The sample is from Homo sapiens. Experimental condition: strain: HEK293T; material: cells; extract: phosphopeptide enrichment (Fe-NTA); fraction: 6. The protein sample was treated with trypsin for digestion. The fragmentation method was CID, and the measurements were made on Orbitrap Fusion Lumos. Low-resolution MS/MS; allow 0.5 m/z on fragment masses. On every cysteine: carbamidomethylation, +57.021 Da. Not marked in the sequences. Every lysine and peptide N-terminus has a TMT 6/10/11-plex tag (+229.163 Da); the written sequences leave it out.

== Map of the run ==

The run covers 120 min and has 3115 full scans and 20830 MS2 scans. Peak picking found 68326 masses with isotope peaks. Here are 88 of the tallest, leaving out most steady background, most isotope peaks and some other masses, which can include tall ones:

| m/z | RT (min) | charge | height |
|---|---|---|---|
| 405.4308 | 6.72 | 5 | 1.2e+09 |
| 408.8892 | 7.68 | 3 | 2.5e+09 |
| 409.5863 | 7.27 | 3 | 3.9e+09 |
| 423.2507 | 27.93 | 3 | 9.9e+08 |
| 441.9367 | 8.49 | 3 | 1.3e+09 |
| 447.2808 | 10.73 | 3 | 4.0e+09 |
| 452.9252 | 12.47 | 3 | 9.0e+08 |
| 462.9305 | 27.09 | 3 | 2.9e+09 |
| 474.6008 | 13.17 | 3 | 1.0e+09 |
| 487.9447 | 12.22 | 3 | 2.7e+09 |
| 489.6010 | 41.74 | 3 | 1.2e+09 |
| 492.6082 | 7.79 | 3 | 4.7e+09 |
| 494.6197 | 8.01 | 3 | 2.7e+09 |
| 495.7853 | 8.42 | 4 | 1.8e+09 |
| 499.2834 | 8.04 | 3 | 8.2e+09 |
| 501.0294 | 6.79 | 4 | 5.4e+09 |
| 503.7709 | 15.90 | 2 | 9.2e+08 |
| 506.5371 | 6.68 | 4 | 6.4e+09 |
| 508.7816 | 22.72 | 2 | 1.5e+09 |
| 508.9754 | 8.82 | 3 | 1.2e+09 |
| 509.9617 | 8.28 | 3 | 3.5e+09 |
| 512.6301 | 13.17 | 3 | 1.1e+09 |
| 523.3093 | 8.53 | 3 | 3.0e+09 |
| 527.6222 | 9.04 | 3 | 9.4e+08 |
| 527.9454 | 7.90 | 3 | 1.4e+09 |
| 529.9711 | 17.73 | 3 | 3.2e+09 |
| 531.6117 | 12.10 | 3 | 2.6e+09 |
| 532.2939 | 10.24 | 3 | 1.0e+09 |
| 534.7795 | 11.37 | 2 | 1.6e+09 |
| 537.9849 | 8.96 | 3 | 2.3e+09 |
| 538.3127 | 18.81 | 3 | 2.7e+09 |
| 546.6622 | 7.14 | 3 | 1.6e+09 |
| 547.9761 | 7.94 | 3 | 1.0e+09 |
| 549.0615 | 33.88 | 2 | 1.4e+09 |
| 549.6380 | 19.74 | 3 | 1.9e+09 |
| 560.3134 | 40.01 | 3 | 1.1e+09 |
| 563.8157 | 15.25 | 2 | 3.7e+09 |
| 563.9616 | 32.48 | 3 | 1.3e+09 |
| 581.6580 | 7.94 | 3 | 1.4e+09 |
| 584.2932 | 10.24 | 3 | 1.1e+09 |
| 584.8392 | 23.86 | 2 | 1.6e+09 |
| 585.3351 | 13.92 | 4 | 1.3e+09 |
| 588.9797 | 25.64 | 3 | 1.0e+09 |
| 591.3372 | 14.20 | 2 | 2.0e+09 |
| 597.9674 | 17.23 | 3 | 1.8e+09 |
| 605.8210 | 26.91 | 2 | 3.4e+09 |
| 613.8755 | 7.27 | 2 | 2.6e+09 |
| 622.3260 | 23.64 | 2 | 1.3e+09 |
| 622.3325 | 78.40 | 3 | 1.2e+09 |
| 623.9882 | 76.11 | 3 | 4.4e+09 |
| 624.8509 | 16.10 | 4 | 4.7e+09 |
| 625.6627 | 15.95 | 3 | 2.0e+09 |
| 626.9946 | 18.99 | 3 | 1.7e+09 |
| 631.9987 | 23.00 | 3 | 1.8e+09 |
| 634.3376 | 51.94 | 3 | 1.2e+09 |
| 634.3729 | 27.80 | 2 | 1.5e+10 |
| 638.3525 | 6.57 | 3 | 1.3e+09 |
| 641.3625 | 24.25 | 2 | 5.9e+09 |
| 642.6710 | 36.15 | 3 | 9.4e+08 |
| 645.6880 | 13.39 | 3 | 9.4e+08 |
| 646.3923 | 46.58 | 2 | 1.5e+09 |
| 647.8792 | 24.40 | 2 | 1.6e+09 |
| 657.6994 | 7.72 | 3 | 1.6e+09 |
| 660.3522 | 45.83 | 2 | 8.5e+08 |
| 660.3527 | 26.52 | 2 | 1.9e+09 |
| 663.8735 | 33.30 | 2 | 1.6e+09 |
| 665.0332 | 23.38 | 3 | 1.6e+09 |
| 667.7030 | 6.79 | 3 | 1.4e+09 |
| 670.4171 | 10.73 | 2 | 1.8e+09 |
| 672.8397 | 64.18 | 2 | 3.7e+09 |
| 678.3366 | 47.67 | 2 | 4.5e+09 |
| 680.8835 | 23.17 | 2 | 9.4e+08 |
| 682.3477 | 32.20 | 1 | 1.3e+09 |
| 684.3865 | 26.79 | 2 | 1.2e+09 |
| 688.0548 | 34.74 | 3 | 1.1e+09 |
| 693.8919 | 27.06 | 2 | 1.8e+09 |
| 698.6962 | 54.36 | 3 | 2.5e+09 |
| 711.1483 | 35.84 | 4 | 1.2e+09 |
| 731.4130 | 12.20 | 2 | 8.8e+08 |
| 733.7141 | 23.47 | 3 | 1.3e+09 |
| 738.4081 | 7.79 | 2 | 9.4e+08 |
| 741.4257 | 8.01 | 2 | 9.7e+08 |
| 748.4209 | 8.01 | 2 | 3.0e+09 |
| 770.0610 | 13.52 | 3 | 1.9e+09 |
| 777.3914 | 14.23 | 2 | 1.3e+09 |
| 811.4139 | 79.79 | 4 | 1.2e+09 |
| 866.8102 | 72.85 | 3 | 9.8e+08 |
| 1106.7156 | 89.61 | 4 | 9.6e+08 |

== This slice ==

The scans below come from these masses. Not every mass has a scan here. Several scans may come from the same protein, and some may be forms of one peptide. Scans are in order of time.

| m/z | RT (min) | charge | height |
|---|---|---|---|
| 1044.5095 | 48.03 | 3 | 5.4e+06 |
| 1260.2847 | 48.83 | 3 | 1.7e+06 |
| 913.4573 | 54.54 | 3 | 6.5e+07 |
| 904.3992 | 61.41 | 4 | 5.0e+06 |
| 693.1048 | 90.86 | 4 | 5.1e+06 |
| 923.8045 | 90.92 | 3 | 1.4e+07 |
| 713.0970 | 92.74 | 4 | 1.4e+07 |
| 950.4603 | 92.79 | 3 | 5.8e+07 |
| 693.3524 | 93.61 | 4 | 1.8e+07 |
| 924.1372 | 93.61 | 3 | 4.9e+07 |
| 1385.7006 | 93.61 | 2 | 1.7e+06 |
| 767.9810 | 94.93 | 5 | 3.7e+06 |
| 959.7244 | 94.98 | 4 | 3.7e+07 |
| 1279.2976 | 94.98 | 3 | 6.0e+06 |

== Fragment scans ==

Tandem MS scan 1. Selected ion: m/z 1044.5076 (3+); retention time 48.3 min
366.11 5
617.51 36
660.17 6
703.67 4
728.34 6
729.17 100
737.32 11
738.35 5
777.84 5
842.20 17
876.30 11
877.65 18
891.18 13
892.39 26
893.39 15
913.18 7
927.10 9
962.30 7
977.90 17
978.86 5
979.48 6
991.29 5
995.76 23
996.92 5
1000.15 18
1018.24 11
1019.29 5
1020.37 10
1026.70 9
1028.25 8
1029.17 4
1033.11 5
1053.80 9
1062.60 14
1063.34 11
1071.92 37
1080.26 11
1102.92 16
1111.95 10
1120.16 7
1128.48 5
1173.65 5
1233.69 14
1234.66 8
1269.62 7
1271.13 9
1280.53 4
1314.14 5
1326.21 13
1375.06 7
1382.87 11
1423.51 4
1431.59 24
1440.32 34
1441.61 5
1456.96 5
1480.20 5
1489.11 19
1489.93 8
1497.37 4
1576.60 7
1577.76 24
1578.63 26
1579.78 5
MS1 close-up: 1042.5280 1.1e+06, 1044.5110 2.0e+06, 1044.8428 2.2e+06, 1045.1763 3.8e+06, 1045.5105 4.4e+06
Peak labels:
ion	m/z
y8	892.39
y9	979.48
y10	1080.26
y12	1280.53
y15	1577.76
y19^2	1128.48
b4	660.17
b6	876.30
b7	1233.69
b7^2	617.51
b12^2	891.18
b15^2	1026.70
b23^2	1431.59
b24^2	1489.11
y3-H2O	366.11
y10-H2O	1062.60
y10-NH3	1063.34
b10-H3PO4^2	729.17
b12-H3PO4^2	842.20
b13-H3PO4^2	877.65
b14-H3PO4^2	913.18
b15-H3PO4^2	977.90
b16-H3PO4^2	1028.25
b17-H3PO4^2	1071.92
b21-H3PO4^2	1269.62
b17-NH3^2 or b17-H2O^2	1111.95
y8 M+1	893.39
b7 M+1	1234.66
y15 M+1	1578.63
Plausible peptides:
1. STLESEKPGS[Phospho]PEAAETSPPSNIIDH: secure
From: Remodeling and spacing factor 1 (RSF1, Q96T23)

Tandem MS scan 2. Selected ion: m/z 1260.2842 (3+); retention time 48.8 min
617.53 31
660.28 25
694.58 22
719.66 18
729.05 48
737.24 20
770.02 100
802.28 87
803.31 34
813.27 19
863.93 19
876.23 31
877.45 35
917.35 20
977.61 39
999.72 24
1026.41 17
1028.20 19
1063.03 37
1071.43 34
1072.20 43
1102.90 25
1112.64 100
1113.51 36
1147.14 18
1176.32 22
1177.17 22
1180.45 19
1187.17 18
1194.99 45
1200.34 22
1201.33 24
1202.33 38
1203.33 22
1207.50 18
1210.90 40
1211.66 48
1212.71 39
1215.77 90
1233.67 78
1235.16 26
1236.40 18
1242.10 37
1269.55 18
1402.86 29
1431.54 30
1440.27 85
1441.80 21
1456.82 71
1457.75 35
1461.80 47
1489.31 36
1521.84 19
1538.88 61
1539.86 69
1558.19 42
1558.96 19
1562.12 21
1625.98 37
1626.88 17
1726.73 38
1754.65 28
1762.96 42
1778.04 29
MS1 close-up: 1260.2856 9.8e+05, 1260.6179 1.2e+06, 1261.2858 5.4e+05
Peak labels:
ion	m/z
y4	802.28
y5	917.35
y10	1441.80
y11	1538.88
y11^2	770.02
y12	1625.98
y13	1726.73
y13^2	863.93
y16^2	999.72
y18^2	1112.64
b4	660.28
b6	876.23
b7	1233.67
b7^2	617.53
b9^2	694.58
b15^2	1026.41
b23^2	1431.54
y11-NH3	1521.84
y19-H3PO4^2	1147.14
y19-H2O^2	1187.17
y22-H3PO4^2	1402.86
b10-H3PO4	1456.82
b10-H3PO4^2	729.05
b13-H3PO4^2	877.45
b15-H3PO4^2	977.61
b16-H3PO4^2	1028.20
b17-H3PO4^2	1071.43
b21-H3PO4^2	1269.55
y4 M+1	803.31
b10-H3PO4 M+1	1457.75
y11 M+1	1539.86
y12 M+1	1626.88
Plausible peptides:
1. STLESEKPGS[Phospho]PEAAETSPPSNIIDHCEK with an M+1 precursor: secure
From: Remodeling and spacing factor 1 (RSF1, Q96T23)

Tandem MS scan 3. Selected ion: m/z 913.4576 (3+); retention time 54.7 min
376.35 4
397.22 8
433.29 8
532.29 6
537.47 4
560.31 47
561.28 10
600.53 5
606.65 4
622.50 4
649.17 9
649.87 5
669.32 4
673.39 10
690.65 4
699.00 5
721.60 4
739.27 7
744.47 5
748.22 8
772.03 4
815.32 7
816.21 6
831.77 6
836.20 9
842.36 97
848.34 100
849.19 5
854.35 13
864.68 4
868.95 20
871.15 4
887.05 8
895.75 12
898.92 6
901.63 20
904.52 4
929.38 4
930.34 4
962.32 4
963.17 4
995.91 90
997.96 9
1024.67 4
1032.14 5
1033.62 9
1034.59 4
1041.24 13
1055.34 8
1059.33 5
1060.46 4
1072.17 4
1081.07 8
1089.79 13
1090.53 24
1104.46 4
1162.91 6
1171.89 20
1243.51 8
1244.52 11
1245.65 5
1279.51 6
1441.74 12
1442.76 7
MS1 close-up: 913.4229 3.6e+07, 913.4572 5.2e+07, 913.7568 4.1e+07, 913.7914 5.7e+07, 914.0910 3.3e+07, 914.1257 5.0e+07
Peak labels:
ion	m/z
y1	376.35
y3	560.31
y4	673.39
y5	744.47
y10	1243.51
y10^2	622.50
y12	1441.74
y13^2	772.03
y20^2	1171.89
b1	397.22
b7	1059.33
b15^2	962.32
b16^2	997.96
b17^2	1033.62
b6-H3PO4	848.34
b9-H2O	1279.51
b9-H3PO4^2	600.53
b11-H2O^2	739.27
b18-H3PO4^2	1041.24
b9^2 or b10-H3PO4^2	649.17
b11^2 or b12-H3PO4^2	748.22
b19-H3PO4^2 or b18^2	1089.79
y3 M+1	561.28
b6-H3PO4 M+1	849.19
b7 M+1	1060.46
y12 M+1	1442.76
Plausible peptides:
1. S[Phospho]PSTTYLHTPTPSEDAAIPSK: favoured
2. SPSTT[Phospho]YLHTPTPSEDAAIPSK: outside chance
3. SPS[Phospho]TTYLHTPTPSEDAAIPSK: outside chance
4. SPSTTYLHT[Phospho]PTPSEDAAIPSK: outside chance
From: Chromatin assembly factor 1 subunit A (CHAF1A, Q13111)

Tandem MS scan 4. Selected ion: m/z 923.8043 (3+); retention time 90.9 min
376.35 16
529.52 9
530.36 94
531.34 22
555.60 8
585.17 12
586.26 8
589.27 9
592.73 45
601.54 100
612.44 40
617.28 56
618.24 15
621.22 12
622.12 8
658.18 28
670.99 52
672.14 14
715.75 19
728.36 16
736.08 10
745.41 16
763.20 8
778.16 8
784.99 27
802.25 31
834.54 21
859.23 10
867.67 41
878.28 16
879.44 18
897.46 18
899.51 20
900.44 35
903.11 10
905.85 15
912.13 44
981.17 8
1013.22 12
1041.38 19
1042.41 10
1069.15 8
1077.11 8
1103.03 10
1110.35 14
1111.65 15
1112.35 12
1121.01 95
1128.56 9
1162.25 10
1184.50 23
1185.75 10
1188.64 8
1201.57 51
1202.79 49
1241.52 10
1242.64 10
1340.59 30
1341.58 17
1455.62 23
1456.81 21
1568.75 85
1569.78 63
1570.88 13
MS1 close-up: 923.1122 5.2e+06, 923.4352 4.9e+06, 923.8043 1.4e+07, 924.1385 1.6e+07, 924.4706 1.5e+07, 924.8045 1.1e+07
Peak labels:
ion	m/z
y1	376.35
y3	530.36
y4	617.28
y5	745.41
y6	802.25
y10	1201.57
y10^2	601.54
y11^2	658.18
y12^2	715.75
b5	763.20
b6	878.28
b7	1041.38
b8	1128.56
b9	1241.52
b10	1340.59
b10^2	670.99
b11	1455.62
b12	1568.75
b12^2	784.99
b17^2	1013.22
b18^2	1077.11
b19^2	1121.01
y7-NH3	899.51
y10-NH3	1184.50
b8-H2O	1110.35
b10-H3PO4	1242.64
b12-H3PO4^2	736.08
b19-H2O^2	1111.65
b21-H2O^2	1188.64
b11^2 or y5-NH3	728.36
y3 M+1	531.34
y4 M+1	618.24
b7 M+1	1042.41
b10 M+1	1341.58
b11 M+1	1456.81
b12 M+1	1569.78
Plausible peptides:
1. VGS[Phospho]PLDYSLVDLPSTNGQSPGK: probable
From: Remodeling and spacing factor 1 (RSF1, Q96T23)

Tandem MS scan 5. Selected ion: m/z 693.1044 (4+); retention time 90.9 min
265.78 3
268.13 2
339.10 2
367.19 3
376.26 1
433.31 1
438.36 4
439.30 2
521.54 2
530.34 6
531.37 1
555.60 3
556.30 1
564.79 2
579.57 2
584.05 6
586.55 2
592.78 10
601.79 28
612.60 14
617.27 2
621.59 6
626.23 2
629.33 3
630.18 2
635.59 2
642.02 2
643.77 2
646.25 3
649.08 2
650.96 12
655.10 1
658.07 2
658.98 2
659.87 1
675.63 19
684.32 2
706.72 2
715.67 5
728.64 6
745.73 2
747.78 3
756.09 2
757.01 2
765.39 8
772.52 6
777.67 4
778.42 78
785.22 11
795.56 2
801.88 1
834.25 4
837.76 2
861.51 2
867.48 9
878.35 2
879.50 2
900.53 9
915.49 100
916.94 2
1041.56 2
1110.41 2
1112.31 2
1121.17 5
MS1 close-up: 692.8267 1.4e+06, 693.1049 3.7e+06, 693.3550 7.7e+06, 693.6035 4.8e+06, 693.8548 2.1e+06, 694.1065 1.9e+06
The same neutral mass as scan 4, at another charge and at about the same time. Shared peaks include scan 4's b6, b12^2, y3, y10^2, y11^2 and y12^2.
Peak labels:
ion	m/z
y3	530.34
y3^2	265.78
y10^2	601.79
y11^2	658.07
y12^2	715.67
y13^2	765.39
b6	878.35
b12^2	785.22
y3 M+1	531.37
Plausible peptides:
1. VGS[Phospho]PLDYSLVDLPSTNGQSPGK: uncertain
2. VGSPLDY[Phospho]SLVDLPSTNGQSPGK: uncertain
From: Remodeling and spacing factor 1 (RSF1, Q96T23)

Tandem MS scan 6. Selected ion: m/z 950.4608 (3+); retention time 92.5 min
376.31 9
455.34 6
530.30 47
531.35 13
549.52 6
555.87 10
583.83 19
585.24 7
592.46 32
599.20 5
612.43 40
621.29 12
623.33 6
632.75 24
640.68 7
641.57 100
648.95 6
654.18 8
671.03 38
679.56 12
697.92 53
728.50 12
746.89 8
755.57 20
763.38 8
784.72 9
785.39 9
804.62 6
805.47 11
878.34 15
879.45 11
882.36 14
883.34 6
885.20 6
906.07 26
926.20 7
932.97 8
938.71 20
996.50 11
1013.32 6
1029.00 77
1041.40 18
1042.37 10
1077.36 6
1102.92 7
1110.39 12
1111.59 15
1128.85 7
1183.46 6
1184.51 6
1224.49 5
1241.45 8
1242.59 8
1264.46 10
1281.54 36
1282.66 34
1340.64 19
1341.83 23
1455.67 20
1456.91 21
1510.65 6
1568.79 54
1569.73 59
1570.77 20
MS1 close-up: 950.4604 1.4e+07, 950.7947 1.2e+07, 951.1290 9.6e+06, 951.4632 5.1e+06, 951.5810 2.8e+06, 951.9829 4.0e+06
Relative to scan 4, the neutral mass is about 79.97 Da heavier. The peaks in common include that scan's b9, b10, b10^2, b11, b12, b12^2, y1 and y3. Shifted by that mass, divided by the ion's charge: that scan's y6 to 882.36, y10 to 1281.54, y10^2 to 641.57, y11^2 to 697.92, y12^2 to 755.57.
Peak labels:
ion	m/z
y1	376.31
y3	530.30
y6	882.36
y7	996.50
y10	1281.54
y10^2	641.57
y11^2	697.92
y12^2	755.57
b5	763.38
b6	878.34
b7	1041.40
b9	1241.45
b9^2	621.29
b10	1340.64
b10^2	671.03
b11	1455.67
b11^2	728.50
b12	1568.79
b12^2	785.39
y4-H3PO4	599.20
y10-NH3	1264.46
y10-H3PO4^2	592.46
y11-H3PO4^2	648.95
y13-H3PO4	1510.65
b3-H3PO4	455.34
b8-H2O	1110.39
b11-H3PO4^2	679.56
b19-H3PO4^2	1111.59
y3 M+1	531.35
b6 M+1	879.45
y6 M+1	883.34
b7 M+1	1042.37
y10 M+1	1282.66
b12 M+1	1569.73
Plausible peptides:
1. VGS[Phospho]PLDYSLVDLPSTNGQS[Phospho]PGK: probable
From: Remodeling and spacing factor 1 (RSF1, Q96T23)

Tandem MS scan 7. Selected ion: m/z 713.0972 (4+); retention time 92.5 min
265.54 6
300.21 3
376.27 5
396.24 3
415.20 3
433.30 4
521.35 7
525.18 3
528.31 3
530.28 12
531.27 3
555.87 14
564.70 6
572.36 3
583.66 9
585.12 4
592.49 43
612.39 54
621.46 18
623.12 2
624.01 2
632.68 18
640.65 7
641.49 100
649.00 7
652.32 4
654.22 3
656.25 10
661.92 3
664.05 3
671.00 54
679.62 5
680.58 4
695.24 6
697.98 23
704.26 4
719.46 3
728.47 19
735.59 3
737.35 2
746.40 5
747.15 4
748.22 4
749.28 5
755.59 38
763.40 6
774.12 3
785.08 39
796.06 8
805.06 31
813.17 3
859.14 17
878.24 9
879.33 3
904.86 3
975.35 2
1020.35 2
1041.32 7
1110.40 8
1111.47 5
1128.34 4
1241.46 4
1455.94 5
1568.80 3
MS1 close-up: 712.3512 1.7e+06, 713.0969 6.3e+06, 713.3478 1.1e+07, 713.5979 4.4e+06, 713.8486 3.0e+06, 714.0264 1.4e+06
Same neutral mass as scan 6, in a different charge state and at about the same time. Recurring here: that scan's b11^2, b12, b12^2, y1, y3, y10^2, y11^2 and y12^2.
Peak labels:
ion	m/z
y1	376.27
y2	433.30
y3	530.28
y3^2	265.54
y10^2	641.49
y11^2	697.98
y12^2	755.59
y13^2	805.06
y15^2	904.86
b5	763.40
b6	878.24
b7	1041.32
b8	1128.34
b9	1241.46
b9^2	621.46
b10^2	671.00
b11^2	728.47
b12	1568.80
b12^2	785.08
y2-H2O	415.20
y4-H3PO4^2	300.21
y11-H3PO4^2	649.00
y13-H2O^2	796.06
b8-H2O	1110.40
b16-H2O^2	975.35
a3	525.18
y10-H3PO4^2 or y9^2	592.49
y3 M+1	531.27
b6 M+1	879.33
Plausible peptides:
1. VGS[Phospho]PLDYSLVDLPSTNGQS[Phospho]PGK: probable
2. VGS[Phospho]PLDYSLVDLPS[Phospho]TNGQSPGK: outside chance
From: Remodeling and spacing factor 1 (RSF1, Q96T23)

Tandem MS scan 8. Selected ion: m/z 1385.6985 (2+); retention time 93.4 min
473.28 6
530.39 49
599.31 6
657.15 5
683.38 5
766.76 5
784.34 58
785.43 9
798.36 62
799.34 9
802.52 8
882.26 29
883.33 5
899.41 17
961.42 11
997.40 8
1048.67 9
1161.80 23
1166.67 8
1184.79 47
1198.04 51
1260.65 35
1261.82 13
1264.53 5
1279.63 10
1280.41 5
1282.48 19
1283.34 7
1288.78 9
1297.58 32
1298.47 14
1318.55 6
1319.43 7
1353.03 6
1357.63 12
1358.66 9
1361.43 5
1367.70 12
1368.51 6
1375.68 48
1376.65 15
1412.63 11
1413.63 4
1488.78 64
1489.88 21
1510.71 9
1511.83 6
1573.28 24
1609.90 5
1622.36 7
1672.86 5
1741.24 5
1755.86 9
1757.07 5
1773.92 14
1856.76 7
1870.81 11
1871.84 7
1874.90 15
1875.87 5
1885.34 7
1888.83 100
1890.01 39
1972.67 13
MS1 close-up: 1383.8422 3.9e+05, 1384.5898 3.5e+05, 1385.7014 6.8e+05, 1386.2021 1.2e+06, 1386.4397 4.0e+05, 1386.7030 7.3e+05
Peak labels:
ion	m/z
y3	530.39
y6	882.26
y7	997.40
y10	1282.48
y12	1510.71
y13	1609.90
y16	1972.67
b3	473.28
b5	683.38
b6	798.36
b7	961.42
b8	1048.67
b9	1161.80
b10	1260.65
b11	1375.68
b12	1488.78
b14	1672.86
b15	1773.92
b16	1888.83
y4-H3PO4	599.31
y6-H3PO4	784.34
y7-H3PO4	899.41
y10-H2O	1264.53
y11-H3PO4	1297.58
y12-H3PO4	1412.63
y16-H3PO4	1874.90
b11-H2O	1357.63
b15-H2O	1755.86
b16-H2O	1870.81
y6-H3PO4 M+1	785.43
b6 M+1	799.34
y6 M+1	883.33
b10 M+1	1261.82
y10 M+1	1283.34
y11-H3PO4 M+1	1298.47
b11-H2O M+1	1358.66
y12-H3PO4 M+1	1413.63
b12 M+1	1489.88
y16-H3PO4 M+1	1875.87
b16 M+1	1890.01
Plausible peptides:
1. VGSPLDYSLVDLPSTN[Deamidated]GQS[Phospho]PGK: probable
From: Remodeling and spacing factor 1 (RSF1, Q96T23)

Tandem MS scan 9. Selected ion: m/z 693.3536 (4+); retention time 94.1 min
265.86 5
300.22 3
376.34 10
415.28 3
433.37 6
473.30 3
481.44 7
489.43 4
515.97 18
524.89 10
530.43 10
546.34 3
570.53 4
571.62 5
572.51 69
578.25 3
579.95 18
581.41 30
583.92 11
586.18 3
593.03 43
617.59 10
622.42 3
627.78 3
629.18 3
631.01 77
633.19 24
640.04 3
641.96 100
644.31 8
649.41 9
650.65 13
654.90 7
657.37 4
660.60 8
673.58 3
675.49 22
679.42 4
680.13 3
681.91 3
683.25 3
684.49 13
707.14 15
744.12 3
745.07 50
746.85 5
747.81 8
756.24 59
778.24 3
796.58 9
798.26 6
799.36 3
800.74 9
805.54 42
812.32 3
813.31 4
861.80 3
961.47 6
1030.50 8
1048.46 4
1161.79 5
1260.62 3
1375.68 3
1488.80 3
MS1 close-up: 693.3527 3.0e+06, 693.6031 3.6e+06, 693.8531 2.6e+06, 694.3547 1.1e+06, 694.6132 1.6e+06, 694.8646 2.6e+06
Same neutral mass as scan 8, at another charge. The peaks in common include scan 8's b6, b7, b8, b9, b10, b11, b12 and y3.
Peak labels:
ion	m/z
y1	376.34
y2	433.37
y3	530.43
y3^2	265.86
y10^2	641.96
y12^2	756.24
y13^2	805.54
y14^2	861.80
b3	473.30
b4	570.53
b5	683.25
b6	798.26
b7	961.47
b8	1048.46
b8^2	524.89
b9	1161.79
b9^2	581.41
b10	1260.62
b10^2	631.01
b11	1375.68
b12	1488.80
b12^2	745.07
y2-H2O	415.28
y4-H3PO4^2	300.22
y11-H3PO4^2	649.41
y12-H3PO4^2	707.14
y12-H2O^2	746.85
y13-H2O^2	796.58
b8-H2O	1030.50
y10-H3PO4^2 or y9^2	593.03
b6 M+1	799.36
Plausible peptides:
1. VGSPLDYSLVDLPSTN[Deamidated]GQS[Phospho]PGK: probable
From: Remodeling and spacing factor 1 (RSF1, Q96T23)

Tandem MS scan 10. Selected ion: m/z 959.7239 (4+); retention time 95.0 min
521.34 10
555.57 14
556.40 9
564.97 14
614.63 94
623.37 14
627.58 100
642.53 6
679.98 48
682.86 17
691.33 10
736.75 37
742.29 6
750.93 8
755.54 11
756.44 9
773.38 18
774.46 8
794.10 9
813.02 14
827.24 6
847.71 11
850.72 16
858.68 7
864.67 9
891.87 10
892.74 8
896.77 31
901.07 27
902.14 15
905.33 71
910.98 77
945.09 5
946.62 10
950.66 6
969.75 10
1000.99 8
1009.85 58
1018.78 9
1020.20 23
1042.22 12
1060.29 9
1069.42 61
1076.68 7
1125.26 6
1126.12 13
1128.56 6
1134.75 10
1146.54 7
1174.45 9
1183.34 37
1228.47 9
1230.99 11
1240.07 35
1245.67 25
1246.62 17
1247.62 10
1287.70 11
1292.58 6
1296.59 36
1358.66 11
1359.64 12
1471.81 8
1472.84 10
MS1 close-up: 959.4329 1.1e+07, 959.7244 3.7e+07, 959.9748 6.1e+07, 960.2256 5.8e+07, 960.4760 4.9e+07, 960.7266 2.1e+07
Peak labels:
ion	m/z
y4	742.29
y7^2	521.34
y10^2	691.33
y12^2	813.02
y15^2	1018.78
y16^2	1069.42
y17^3	750.93
y18^2	1183.34
y20^3	864.67
b5	773.38
b9	1146.54
b10	1245.67
b11	1358.66
b12	1471.81
b15^2	901.07
b21^2	1292.58
y16-H3PO4^2	1020.20
y17-H3PO4^2	1076.68
b4-H2O	642.53
b9-H2O	1128.56
y3 or y9^2	627.58
b20^2 or b10-NH3	1228.47
y20^2 or y21-H3PO4^2	1296.59
b5 M+1	774.46
b10 M+1	1246.62
Plausible peptides:
1. IETSIGQSTVIIDLTEDS[Phospho]NEQPDSLVDHNK: probable
2. IETSIGQSTVIIDLTEDSNEQPDS[Phospho]LVDHNK: outside chance
From: Chromatin assembly factor 1 subunit A (CHAF1A, Q13111)

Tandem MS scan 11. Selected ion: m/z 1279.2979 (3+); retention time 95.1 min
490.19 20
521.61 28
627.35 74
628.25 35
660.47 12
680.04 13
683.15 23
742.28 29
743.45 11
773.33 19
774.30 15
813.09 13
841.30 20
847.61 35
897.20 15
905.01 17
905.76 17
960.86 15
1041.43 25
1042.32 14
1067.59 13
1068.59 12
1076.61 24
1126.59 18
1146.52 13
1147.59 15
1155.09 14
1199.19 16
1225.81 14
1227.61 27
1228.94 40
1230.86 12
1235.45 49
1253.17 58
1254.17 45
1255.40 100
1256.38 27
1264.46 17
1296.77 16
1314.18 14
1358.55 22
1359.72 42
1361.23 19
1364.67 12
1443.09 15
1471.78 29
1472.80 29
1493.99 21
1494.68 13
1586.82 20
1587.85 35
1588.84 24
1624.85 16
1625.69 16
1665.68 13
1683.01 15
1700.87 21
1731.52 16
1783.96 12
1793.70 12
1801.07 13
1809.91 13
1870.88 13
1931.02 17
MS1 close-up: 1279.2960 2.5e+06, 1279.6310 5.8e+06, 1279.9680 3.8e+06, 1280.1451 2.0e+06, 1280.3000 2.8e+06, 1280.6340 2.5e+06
Same neutral mass as scan 10, in a different charge state and at about the same time. The peaks in common include that scan's b5, b9, b11, b12, y4 and y12^2.
Peak labels:
ion	m/z
y2	490.19
y3	627.35
y4	742.28
y5	841.30
y7	1041.43
y12^2	813.09
y28^2	1683.01
b5	773.33
b9	1146.52
b11	1358.55
b12	1471.78
b13	1586.82
b15	1801.07
y9-H2O	1235.45
y10-NH3	1364.67
y13-H3PO4^2	847.61
y14-H3PO4^2	905.01
y17-H3PO4^2	1076.61
y24-H2O^2	1494.68
b10-H2O	1227.61
b28-H3PO4^2 or y12	1624.85
y3 M+1	628.25
y4 M+1	743.45
y7 M+1	1042.32
b12 M+1	1472.80
Plausible peptides:
1. IETSIGQSTVIIDLTEDS[Phospho]NEQPDSLVDHNK: probable
From: Chromatin assembly factor 1 subunit A (CHAF1A, Q13111)

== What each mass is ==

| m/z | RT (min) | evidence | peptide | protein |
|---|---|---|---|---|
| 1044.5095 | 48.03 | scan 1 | STLESEKPGS[Phospho]PEAAETSPPSNIIDH | RSF1 |
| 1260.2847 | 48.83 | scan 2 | STLESEKPGS[Phospho]PEAAETSPPSNIIDHCEK with an M+1 precursor | RSF1 |
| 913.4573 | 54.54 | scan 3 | S[Phospho]PSTTYLHTPTPSEDAAIPSK (site uncertain) | CHAF1A |
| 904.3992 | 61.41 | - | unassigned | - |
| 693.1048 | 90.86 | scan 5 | VGS[Phospho]PLDYSLVDLPSTNGQSPGK (site uncertain) | RSF1 |
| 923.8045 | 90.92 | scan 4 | VGS[Phospho]PLDYSLVDLPSTNGQSPGK | RSF1 |
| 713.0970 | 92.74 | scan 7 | VGS[Phospho]PLDYSLVDLPSTNGQS[Phospho]PGK (site uncertain) | RSF1 |
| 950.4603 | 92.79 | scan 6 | VGS[Phospho]PLDYSLVDLPSTNGQS[Phospho]PGK | RSF1 |
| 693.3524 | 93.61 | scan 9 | VGSPLDYSLVDLPSTN[Deamidated]GQS[Phospho]PGK | RSF1 |
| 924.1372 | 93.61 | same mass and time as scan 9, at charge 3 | VGSPLDYSLVDLPSTN[Deamidated]GQS[Phospho]PGK | RSF1 |
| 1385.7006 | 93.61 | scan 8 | VGSPLDYSLVDLPSTN[Deamidated]GQS[Phospho]PGK | RSF1 |
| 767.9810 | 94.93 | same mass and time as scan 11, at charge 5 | IETSIGQSTVIIDLTEDS[Phospho]NEQPDSLVDHNK | CHAF1A |
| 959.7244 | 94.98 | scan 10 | IETSIGQSTVIIDLTEDS[Phospho]NEQPDSLVDHNK (site uncertain) | CHAF1A |
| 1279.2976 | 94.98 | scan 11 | IETSIGQSTVIIDLTEDS[Phospho]NEQPDSLVDHNK | CHAF1A |

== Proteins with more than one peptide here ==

- Scans 1, 2, 4, 5, 6, 7, 8 and 9: 3 peptides of Remodeling and spacing factor 1 (RSF1, Q96T23). These scans cover residues 613-640 and 1357-1378 of its 1441 residues.
- Scans 3, 10 and 11: 2 peptides of Chromatin assembly factor 1 subunit A (CHAF1A, Q13111). These scans cover residues 106-135 and 775-795 of its 956 residues.